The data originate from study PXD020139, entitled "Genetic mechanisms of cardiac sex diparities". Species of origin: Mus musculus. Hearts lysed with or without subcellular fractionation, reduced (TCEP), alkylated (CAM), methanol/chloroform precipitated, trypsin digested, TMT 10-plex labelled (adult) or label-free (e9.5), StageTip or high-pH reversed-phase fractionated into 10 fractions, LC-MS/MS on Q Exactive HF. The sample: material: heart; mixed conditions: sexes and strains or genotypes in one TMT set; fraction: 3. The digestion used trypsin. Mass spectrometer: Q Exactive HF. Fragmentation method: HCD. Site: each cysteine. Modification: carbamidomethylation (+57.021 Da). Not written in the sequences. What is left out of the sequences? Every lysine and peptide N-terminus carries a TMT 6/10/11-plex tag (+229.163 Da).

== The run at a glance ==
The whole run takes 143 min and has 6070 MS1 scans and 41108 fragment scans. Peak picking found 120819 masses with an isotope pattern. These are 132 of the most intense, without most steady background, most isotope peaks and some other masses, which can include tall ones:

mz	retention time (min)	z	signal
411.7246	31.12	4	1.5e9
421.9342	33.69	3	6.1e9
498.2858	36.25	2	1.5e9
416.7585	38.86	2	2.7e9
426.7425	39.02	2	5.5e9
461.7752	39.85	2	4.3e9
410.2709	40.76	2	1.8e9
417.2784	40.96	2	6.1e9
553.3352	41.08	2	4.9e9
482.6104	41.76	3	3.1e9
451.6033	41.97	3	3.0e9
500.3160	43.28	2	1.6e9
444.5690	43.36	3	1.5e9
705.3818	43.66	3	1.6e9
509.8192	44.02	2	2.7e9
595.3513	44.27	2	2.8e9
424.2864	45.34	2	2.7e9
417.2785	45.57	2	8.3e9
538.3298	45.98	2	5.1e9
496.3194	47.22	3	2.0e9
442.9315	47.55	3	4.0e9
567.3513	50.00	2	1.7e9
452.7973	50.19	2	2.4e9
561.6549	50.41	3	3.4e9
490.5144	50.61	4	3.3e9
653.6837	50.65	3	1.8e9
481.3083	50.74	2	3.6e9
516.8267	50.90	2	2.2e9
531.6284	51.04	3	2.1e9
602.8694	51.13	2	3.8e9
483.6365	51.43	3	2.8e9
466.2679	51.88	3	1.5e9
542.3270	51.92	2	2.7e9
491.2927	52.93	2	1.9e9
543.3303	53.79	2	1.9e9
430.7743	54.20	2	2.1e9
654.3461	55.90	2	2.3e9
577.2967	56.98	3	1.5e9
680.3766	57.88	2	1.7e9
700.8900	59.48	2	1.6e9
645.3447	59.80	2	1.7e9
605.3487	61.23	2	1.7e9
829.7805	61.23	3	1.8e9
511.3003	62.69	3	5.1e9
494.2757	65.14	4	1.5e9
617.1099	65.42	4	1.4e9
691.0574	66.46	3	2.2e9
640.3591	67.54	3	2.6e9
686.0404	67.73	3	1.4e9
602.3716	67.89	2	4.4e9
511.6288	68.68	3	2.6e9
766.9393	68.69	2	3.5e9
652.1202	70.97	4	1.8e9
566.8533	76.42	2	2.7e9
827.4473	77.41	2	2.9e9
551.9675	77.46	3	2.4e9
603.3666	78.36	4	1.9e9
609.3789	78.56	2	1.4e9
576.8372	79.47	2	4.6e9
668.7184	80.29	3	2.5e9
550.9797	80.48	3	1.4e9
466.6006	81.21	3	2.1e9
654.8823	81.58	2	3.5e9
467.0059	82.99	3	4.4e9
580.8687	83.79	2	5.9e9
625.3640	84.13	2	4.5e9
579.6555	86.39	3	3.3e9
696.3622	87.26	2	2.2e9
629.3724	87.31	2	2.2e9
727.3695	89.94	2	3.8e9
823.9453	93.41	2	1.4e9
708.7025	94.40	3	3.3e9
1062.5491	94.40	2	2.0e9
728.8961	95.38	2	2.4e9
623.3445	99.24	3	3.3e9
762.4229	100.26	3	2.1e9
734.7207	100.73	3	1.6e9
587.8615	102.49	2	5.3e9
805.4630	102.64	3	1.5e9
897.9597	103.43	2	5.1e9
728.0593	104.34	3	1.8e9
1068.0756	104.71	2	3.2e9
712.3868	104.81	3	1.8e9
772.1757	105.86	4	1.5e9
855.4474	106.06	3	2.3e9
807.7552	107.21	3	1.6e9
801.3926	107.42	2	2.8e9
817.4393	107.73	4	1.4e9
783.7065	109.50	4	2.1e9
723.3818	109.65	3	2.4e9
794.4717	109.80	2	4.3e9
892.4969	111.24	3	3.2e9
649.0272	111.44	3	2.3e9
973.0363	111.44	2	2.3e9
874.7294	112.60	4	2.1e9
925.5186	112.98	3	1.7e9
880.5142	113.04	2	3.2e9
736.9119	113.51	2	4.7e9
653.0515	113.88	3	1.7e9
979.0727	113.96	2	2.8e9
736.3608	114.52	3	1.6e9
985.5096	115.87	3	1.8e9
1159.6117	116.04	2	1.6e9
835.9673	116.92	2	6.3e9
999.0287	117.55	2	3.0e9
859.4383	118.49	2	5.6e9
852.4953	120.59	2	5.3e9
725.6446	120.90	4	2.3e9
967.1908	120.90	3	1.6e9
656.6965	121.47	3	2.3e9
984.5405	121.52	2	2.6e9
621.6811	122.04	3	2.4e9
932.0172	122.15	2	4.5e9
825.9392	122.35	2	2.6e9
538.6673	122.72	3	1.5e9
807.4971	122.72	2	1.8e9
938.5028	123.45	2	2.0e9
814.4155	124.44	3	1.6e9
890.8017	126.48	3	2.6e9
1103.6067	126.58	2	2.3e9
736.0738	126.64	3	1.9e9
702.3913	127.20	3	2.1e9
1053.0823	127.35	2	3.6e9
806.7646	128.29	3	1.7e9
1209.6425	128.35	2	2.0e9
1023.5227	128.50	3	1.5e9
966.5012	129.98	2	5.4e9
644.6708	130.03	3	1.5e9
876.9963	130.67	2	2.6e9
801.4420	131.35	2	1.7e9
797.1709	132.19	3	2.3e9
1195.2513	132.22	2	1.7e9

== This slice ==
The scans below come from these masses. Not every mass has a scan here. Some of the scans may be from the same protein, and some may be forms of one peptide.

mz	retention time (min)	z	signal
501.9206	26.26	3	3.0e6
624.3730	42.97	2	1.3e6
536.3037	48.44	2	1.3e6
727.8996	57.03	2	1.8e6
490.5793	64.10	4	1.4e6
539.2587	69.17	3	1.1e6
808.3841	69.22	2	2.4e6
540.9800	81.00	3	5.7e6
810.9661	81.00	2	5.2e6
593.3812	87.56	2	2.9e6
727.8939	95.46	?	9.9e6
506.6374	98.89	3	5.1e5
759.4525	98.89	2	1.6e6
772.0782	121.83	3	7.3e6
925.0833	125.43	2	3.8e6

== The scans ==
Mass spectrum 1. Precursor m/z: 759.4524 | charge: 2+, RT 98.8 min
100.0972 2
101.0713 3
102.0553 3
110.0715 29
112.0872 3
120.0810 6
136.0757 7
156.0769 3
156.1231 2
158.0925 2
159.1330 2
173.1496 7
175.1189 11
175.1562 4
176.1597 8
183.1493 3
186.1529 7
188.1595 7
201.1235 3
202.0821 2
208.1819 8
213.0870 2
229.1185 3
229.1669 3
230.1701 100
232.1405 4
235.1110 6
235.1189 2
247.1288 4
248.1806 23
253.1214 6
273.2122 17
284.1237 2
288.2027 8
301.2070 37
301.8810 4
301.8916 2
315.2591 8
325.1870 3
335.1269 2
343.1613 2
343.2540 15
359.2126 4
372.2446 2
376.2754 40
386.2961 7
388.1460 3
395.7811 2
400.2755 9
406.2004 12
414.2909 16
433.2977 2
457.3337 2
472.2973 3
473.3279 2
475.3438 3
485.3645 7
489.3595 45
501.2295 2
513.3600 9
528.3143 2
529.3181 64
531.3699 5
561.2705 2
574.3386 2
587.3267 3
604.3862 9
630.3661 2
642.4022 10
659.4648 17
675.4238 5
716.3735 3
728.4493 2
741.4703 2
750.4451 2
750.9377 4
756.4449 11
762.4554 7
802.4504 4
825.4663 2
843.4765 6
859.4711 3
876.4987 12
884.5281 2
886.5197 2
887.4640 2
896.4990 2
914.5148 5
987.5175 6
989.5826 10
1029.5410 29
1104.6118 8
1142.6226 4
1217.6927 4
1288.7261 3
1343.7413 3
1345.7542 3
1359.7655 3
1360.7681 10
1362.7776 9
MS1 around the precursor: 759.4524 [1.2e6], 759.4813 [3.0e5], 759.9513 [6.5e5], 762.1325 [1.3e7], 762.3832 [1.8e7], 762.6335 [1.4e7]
Peptide: AIDINSADIK, 99%
Annotation: 201.1235 = internal ID-28; 202.0821 = internal NS; 229.1185 = internal ID; 230.1701 = intact tag; 273.2122 = a1; 301.2070 = b1; 343.1613 = internal DIN; 376.2754 = y1; 386.2961 = a2; 388.1460 = internal NSAD; 414.2909 = b2; 489.3595 = y2; 529.3181 = b3; 604.3862 = y3; 642.4022 = b4; 675.4238 = y4; 728.4493 = a5; 750.4451 = precursor-18^2; 750.9377 = precursor-17^2; 756.4449 = b5; 762.4554 = y5; 825.4663 = b6-18; 843.4765 = b6; 859.4711 = y6-17; 876.4987 = y6; 886.5197 = a7; 896.4990 = b7-18; 914.5148 = b7; 989.5826 = y7; 1029.5410 = b8; 1104.6118 = y8; 1142.6226 = b9; 1217.6927 = y9

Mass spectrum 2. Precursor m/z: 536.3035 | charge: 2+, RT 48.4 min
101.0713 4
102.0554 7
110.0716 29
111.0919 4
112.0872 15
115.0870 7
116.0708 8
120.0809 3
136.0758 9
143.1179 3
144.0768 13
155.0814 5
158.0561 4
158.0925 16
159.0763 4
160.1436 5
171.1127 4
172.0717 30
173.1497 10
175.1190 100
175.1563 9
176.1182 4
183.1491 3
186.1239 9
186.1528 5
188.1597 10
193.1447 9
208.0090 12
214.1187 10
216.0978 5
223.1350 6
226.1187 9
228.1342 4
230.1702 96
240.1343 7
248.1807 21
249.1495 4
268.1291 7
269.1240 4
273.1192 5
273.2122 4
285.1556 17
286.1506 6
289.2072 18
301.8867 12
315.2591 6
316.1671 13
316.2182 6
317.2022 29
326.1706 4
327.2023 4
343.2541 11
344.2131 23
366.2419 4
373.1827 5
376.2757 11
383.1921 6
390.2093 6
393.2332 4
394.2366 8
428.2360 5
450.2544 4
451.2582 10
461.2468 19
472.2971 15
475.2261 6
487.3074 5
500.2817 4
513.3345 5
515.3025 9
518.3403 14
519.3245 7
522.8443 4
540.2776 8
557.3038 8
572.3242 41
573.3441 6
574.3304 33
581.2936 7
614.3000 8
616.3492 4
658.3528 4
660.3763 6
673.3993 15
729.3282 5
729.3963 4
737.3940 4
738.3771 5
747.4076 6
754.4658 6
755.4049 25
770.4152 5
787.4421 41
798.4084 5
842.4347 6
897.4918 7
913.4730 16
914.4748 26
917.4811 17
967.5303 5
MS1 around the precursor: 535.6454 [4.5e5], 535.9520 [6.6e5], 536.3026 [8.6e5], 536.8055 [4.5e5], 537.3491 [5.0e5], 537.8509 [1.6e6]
Peptide: SPTGPLDR, 98%
Annotation: 112.0872 = R-17 immonium; 158.0925 = y1-17; 175.1190 = y1; 230.1702 = intact tag; 273.1192 = y2-17; 289.2072 = a1; 317.2022 = b1; 326.1706 = internal PLD; 383.1921 = internal GPLD; 487.3074 = a3; 500.2817 = y4; 515.3025 = b3; 540.2776 = y5-17; 557.3038 = y5; 572.3242 = b4; 581.2936 = internal PTGPLD; 658.3528 = y6; 737.3940 = y7-18; 738.3771 = y7-17; 755.4049 = y7; 897.4918 = b7

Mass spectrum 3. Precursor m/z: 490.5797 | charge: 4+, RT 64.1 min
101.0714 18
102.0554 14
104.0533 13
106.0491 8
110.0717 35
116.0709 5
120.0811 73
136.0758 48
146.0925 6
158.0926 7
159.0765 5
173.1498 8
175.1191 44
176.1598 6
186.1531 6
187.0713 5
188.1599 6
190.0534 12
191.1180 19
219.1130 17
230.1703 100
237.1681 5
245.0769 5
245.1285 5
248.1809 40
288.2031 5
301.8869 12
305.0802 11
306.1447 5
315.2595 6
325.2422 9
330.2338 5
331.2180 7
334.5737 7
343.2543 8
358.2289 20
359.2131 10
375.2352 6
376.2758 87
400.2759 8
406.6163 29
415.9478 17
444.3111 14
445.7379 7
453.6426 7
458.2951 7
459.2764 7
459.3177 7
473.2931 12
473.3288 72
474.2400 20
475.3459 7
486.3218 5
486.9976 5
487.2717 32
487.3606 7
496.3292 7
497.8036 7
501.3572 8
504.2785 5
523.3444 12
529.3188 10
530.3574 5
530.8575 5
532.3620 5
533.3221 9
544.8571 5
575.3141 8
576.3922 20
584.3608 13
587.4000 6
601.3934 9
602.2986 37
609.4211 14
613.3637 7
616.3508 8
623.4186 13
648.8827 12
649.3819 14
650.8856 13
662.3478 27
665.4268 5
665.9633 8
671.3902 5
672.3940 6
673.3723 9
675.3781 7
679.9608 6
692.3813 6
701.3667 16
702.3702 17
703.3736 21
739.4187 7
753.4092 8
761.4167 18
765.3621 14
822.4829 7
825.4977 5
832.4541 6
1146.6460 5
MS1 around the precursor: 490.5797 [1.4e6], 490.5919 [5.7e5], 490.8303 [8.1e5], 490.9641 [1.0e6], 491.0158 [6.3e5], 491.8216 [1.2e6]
Peptide: KGKPFIQPK, 65%; none of these, 35%
Annotation: 101.0714 = Q immonium; 120.0811 = F immonium; 230.1703 = intact tag; 237.1681 = y2^2; 334.5737 = b3^3; 376.2758 = y1; 415.9478 = b5^3; 453.6426 = b6^3; 458.2951 = y8^3; 473.3288 = y2; 486.3218 = precursor-17^4; 496.3292 = b7^3; 501.3572 = b3^2; 584.3608 = y3-17; 601.3934 = y3; 623.4186 = b5^2; 679.9608 = b6^2

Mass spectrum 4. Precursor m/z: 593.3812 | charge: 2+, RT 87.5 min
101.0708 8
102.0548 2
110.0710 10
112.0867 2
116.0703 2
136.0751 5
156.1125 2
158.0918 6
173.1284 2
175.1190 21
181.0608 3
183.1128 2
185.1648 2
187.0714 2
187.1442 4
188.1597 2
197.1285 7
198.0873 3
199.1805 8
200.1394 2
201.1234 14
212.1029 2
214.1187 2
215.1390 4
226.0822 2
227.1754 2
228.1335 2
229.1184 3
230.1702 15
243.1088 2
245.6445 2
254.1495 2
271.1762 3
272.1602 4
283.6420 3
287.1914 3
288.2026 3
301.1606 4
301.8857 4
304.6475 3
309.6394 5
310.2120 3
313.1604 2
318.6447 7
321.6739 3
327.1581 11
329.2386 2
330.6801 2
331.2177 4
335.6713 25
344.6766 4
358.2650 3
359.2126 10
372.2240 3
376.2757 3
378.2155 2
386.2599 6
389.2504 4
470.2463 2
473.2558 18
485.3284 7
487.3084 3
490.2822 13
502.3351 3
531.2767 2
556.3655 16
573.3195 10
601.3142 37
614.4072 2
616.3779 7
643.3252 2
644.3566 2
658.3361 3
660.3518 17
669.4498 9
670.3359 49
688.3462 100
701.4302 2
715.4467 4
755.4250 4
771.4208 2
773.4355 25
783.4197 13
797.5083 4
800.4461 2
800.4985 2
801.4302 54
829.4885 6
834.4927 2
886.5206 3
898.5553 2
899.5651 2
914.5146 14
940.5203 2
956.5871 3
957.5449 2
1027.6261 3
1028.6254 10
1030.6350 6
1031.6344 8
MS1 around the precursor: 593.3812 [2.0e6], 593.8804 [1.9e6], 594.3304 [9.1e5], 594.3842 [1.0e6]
Peptide: GVVALQTLR, 90%
Annotation: 101.0708 = Q immonium; 112.0867 = R-17 immonium; 158.0918 = y1-17; 175.1190 = y1; 230.1702 = intact tag; 271.1762 = y2-17; 287.1914 = b1; 288.2026 = y2; 358.2650 = a2; 372.2240 = y3-17; 386.2599 = b2; 389.2504 = y3; 485.3284 = b3; 556.3655 = b4; 669.4498 = b5; 701.4302 = y6; 797.5083 = b6; 800.4985 = y7; 898.5553 = b7; 899.5651 = y8

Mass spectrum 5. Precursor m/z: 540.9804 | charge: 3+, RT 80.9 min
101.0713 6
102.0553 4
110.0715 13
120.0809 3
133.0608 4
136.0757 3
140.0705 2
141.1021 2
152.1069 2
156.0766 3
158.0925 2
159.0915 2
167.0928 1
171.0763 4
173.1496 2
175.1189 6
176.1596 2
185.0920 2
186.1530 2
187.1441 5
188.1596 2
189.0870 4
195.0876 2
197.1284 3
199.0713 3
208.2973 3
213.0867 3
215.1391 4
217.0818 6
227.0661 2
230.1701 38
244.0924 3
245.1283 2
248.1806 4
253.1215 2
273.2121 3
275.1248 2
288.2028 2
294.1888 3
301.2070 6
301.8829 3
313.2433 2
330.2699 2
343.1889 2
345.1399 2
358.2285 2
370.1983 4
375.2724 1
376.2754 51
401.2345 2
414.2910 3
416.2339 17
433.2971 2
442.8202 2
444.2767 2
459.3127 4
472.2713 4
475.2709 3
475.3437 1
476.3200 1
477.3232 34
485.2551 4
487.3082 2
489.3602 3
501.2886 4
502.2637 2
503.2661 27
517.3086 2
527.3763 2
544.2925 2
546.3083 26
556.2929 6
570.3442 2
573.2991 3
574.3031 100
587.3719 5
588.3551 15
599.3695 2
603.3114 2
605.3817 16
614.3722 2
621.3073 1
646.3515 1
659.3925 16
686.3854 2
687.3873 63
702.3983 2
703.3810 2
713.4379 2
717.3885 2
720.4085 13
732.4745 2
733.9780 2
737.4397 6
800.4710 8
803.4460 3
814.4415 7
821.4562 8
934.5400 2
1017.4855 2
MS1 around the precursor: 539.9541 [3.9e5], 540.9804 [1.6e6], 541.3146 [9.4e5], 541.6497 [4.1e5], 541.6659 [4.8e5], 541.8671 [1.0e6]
Peptide: ADSAILTDQTK, 99%
Annotation: 101.0713 = Q immonium; 187.1441 = internal LT-28; 189.0870 = internal TD-28; 197.1284 = internal LT-18; 199.0713 = internal TD-18; 215.1391 = internal LT; 217.0818 = internal TD; 230.1701 = intact tag; 244.0924 = internal DQ; 273.2121 = a1; 294.1888 = y3-18^2; 301.2070 = b1; 345.1399 = internal TDQ; 376.2754 = y1; 416.2339 = b2; 459.3127 = y2-18; 475.2709 = a3; 477.3232 = y2; 485.2551 = b3-18; 503.2661 = b3; 546.3083 = a4; 556.2929 = b4-18; 574.3031 = b4; 587.3719 = y3-18; 588.3551 = y3-17; 605.3817 = y3; 659.3925 = a5; 687.3873 = b5; 702.3983 = y4-18; 703.3810 = y4-17; 720.4085 = y4; 800.4710 = b6; 803.4460 = y5-18; 821.4562 = y5; 934.5400 = y6

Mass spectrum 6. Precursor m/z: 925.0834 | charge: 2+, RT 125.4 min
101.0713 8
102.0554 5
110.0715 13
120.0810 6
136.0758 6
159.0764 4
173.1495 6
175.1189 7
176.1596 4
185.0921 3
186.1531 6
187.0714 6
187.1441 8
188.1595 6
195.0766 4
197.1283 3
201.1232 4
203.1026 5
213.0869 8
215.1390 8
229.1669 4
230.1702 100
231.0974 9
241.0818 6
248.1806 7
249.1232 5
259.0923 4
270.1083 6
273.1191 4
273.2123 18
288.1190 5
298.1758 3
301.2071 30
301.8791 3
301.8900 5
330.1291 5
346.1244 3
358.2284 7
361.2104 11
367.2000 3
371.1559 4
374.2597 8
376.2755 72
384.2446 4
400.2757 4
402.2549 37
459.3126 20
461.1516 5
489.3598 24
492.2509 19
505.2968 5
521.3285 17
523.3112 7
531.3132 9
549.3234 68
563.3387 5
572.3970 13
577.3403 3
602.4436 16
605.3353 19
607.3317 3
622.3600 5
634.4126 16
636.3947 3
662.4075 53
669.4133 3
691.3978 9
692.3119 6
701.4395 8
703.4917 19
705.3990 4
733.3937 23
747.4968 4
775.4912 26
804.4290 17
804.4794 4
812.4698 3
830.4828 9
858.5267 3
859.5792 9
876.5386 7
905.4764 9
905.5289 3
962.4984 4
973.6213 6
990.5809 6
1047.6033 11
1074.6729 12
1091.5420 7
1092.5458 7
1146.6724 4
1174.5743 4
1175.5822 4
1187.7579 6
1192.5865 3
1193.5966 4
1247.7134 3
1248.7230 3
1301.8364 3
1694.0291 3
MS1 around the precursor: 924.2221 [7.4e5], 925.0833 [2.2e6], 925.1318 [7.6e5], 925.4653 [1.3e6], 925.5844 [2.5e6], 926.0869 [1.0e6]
Peptide: ATFIITNGVTLLK, 99%
Annotation: 120.0810 = F immonium; 187.1441 = internal IT-28; 197.1283 = internal IT-18; 201.1232 = internal VT; 215.1390 = internal IT; 230.1702 = intact tag; 249.1232 = internal TF; 273.1191 = internal TNG; 273.2123 = a1; 301.2071 = b1; 374.2597 = a2; 376.2755 = y1; 384.2446 = b2-18; 402.2549 = b2; 489.3598 = y2; 521.3285 = a3; 531.3132 = b3-18; 549.3234 = b3; 602.4436 = y3; 634.4126 = a4; 662.4075 = b4; 703.4917 = y4; 747.4968 = a5; 775.4912 = b5; 858.5267 = b6-18; 859.5792 = y6; 876.5386 = b6; 973.6213 = y7; 990.5809 = b7; 1047.6033 = b8; 1074.6729 = y8; 1146.6724 = b9; 1187.7579 = y9; 1247.7134 = b10; 1248.7230 = b10 13C

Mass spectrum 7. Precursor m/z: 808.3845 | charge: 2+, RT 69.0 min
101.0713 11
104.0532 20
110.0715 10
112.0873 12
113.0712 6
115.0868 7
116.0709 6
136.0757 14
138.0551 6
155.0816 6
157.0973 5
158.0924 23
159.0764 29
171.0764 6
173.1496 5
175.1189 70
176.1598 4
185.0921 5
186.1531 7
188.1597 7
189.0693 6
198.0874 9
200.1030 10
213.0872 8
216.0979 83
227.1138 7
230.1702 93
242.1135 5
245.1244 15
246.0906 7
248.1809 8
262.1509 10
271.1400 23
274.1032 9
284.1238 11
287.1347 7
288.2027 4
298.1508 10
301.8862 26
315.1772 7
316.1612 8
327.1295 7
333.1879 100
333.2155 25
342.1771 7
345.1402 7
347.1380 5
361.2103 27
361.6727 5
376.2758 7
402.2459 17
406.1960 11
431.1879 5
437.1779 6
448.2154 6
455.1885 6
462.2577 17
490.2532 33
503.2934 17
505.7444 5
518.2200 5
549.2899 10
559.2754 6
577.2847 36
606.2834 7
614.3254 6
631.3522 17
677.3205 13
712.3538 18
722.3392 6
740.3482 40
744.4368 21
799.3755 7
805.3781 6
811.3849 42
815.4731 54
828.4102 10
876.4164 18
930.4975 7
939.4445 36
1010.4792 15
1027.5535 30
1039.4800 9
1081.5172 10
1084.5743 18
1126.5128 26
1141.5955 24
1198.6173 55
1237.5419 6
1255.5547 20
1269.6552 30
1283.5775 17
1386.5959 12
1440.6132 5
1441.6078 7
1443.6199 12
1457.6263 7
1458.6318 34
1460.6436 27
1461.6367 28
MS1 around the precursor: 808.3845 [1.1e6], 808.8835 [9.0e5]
Peptide: MESYAQAASDASR, 99%
Annotation: 101.0713 = Q immonium; 104.0532 = M immonium; 112.0873 = R-17 immonium; 136.0757 = Y immonium; 158.0924 = y1-17; 159.0764 = internal AS; 175.1189 = y1; 200.1030 = internal AQ; 230.1702 = intact tag; 245.1244 = y2-17; 262.1509 = y2; 271.1400 = internal AQA; 274.1032 = internal ASD; 315.1772 = y3-18; 316.1612 = y3-17; 333.1879 = y3; 333.2155 = a1; 342.1771 = internal AQAA; 345.1402 = internal AASD; 361.2103 = b1; 431.1879 = y4-17; 448.2154 = y4; 462.2577 = a2; 490.2532 = b2; 518.2200 = y5-17; 549.2899 = a3; 559.2754 = b3-18; 577.2847 = b3; 606.2834 = y6; 677.3205 = y7; 712.3538 = a4; 722.3392 = b4-18; 740.3482 = b4; 799.3755 = precursor-18^2; 805.3781 = y8; 811.3849 = b5; 876.4164 = y9; 939.4445 = b6; 1010.4792 = b7; 1039.4800 = y10; 1081.5172 = b8; 1126.5128 = y11; 1237.5419 = y12-18; 1255.5547 = y12; 1283.5775 = b10

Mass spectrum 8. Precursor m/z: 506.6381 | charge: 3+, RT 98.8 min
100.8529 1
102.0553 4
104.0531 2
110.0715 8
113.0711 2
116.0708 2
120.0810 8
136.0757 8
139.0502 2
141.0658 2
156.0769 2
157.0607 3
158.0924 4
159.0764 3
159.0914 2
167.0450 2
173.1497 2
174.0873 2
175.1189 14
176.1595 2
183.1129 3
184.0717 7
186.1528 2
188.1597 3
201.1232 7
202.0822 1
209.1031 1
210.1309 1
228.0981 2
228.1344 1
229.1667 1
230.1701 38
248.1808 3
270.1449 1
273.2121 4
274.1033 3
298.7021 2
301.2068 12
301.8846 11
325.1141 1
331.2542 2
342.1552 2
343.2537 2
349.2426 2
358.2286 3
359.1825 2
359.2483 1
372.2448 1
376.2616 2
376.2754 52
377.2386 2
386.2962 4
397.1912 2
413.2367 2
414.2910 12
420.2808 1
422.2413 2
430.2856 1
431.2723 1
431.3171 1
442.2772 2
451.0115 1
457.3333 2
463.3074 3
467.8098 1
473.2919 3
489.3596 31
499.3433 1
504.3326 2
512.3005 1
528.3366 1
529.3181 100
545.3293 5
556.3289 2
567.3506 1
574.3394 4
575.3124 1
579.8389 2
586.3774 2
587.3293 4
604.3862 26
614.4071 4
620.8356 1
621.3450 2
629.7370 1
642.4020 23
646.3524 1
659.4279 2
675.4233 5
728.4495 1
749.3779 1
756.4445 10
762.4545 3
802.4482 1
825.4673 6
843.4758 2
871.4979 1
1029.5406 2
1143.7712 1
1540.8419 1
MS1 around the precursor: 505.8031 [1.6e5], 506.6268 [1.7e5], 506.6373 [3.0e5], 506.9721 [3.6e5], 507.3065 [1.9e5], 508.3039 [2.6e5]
Same neutral mass as scan 1, in a different charge state and at about the same time. Recurring here: that scan's b5, b6, b8, y1, y2, y3, y4 and y5.
Peptide: AIDINSADIK, 99%
Annotation: 141.0658 = internal SA-18; 159.0764 = internal SA; 174.0873 = internal NS-28; 184.0717 = internal NS-18; 202.0822 = internal NS; 228.1344 = internal IN; 230.1701 = intact tag; 273.2121 = a1; 274.1033 = internal SAD; 301.2068 = b1; 359.2483 = y1-17; 376.2754 = y1; 386.2962 = a2; 414.2910 = b2; 489.3596 = y2; 529.3181 = b3; 586.3774 = y3-18; 604.3862 = y3; 614.4071 = a4; 642.4020 = b4; 675.4233 = y4; 728.4495 = a5; 756.4445 = b5; 762.4545 = y5; 825.4673 = b6-18; 843.4758 = b6; 1029.5406 = b8

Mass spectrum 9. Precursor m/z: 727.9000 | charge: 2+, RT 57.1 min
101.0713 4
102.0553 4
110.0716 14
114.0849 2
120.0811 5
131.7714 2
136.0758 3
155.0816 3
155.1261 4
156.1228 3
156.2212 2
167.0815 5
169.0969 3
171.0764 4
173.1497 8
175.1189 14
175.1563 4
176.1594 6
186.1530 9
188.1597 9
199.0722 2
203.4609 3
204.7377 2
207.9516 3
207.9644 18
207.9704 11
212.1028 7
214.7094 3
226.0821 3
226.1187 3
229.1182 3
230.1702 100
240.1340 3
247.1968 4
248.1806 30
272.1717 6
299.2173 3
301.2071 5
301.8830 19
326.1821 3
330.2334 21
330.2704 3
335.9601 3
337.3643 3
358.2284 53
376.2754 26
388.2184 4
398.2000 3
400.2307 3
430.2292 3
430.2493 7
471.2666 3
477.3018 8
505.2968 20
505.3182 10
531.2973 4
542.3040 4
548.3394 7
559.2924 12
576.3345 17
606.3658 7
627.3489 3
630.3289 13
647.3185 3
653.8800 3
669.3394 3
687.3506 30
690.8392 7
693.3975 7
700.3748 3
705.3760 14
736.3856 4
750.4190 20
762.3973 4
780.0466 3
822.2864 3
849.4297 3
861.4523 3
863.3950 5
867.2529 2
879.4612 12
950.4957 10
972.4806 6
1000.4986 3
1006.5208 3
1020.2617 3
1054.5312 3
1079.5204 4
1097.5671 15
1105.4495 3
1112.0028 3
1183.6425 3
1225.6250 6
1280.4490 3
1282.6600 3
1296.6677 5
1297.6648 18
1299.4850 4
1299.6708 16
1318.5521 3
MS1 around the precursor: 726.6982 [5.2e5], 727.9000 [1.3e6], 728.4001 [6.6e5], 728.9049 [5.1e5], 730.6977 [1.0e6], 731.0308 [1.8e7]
Peptide: QFAEGSTEK, 99%
Annotation: 101.0713 = Q immonium; 102.0553 = E immonium; 120.0811 = F immonium; 230.1702 = intact tag; 330.2334 = a1; 358.2284 = b1; 376.2754 = y1; 477.3018 = a2; 505.2968 = b2; 505.3182 = y2; 548.3394 = a3; 576.3345 = b3; 606.3658 = y3; 693.3975 = y4; 705.3760 = b4; 750.4190 = y5; 762.3973 = b5; 849.4297 = b6; 861.4523 = y6-18; 879.4612 = y6; 1079.5204 = b8; 1097.5671 = y8

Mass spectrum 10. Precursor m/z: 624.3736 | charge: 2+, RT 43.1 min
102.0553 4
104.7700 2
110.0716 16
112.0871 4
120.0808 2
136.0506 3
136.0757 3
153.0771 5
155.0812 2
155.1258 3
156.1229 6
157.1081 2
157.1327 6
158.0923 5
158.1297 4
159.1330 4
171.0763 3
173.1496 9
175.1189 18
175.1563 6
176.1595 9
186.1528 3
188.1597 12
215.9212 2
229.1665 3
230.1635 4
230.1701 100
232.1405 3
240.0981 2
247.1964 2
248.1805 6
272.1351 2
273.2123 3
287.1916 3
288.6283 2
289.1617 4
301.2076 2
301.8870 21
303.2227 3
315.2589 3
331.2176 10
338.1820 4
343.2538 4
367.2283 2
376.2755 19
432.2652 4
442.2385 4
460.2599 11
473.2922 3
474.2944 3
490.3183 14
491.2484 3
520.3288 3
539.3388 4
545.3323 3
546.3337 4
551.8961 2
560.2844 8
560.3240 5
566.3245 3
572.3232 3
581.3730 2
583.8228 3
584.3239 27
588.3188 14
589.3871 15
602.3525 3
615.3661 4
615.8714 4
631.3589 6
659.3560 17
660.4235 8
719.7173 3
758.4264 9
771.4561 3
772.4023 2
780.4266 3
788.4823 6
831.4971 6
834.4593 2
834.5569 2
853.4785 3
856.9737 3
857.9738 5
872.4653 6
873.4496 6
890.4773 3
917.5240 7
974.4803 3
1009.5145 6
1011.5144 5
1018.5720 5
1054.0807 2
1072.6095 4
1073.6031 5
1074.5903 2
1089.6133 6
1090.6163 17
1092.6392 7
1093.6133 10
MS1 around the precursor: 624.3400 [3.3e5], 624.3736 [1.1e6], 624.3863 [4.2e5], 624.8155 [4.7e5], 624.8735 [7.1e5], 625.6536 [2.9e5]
Peptide: TEQAVNK, 99%
Annotation: 102.0553 = E immonium; 230.1701 = intact tag; 303.2227 = a1; 331.2176 = b1; 376.2755 = y1; 432.2652 = a2; 460.2599 = b2; 473.2922 = y2-17; 490.3183 = y2; 560.3240 = a3; 588.3188 = b3; 589.3871 = y3; 615.3661 = precursor-18^2; 615.8714 = precursor-18^2 13C; 631.3589 = a4; 659.3560 = b4; 660.4235 = y4; 758.4264 = b5; 771.4561 = y5-17; 788.4823 = y5; 872.4653 = b6; 917.5240 = y6

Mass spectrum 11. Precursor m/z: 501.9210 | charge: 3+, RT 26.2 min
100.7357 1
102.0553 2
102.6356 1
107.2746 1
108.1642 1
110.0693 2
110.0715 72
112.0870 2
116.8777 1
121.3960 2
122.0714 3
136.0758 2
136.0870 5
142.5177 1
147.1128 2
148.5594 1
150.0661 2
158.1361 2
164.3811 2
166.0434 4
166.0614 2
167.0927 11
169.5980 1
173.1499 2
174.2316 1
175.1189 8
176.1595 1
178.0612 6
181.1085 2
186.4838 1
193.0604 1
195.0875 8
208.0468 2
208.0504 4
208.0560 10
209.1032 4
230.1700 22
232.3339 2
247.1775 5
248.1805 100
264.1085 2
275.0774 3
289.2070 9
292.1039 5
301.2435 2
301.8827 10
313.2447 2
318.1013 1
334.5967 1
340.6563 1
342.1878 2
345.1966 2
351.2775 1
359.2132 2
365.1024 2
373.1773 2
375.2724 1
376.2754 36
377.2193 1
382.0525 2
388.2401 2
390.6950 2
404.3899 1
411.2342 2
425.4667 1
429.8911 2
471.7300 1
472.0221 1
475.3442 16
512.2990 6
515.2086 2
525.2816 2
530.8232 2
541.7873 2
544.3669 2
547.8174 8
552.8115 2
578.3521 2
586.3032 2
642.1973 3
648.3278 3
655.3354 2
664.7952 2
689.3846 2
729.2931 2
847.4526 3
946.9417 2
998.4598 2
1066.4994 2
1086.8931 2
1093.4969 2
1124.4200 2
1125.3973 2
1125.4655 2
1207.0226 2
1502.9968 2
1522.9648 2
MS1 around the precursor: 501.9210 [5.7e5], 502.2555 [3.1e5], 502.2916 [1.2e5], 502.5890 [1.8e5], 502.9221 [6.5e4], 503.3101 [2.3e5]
Peptide: unidentified

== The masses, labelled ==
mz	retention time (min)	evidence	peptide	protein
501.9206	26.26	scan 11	no label	-
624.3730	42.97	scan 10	TEQAVNK	Pnpla8
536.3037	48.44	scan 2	SPTGPLDR	Tmod4
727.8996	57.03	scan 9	QFAEGSTEK	Unc45b
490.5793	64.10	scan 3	KGKPFIQPK (uncertain)	Tmod4, if the peptide is right
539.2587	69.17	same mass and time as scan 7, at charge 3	MESYAQAASDASR	Unc45b
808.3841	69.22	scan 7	MESYAQAASDASR	Unc45b
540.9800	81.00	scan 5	ADSAILTDQTK	Unc45b
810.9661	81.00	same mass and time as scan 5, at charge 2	ADSAILTDQTK	Unc45b
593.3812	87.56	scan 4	GVVALQTLR	Pnpla8
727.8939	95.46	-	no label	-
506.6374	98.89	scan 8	AIDINSADIK	Unc45b
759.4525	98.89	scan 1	AIDINSADIK	Unc45b
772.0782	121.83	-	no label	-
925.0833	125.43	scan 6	ATFIITNGVTLLK	Unc45b

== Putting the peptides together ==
- Scans 1, 5, 6, 7, 8 and 9: 5 peptides of Protein unc-45 homolog B (Unc45b, Q8CGY6). These scans cover residues 56-78, 455-467, 501-509 and 640-650 of its 931 residues.
- Scans 4 and 10: 2 peptides of Calcium-independent phospholipase A2-gamma (Pnpla8, Q8K1N1). These scans cover residues 324-330 and 448-456 of its 776 residues.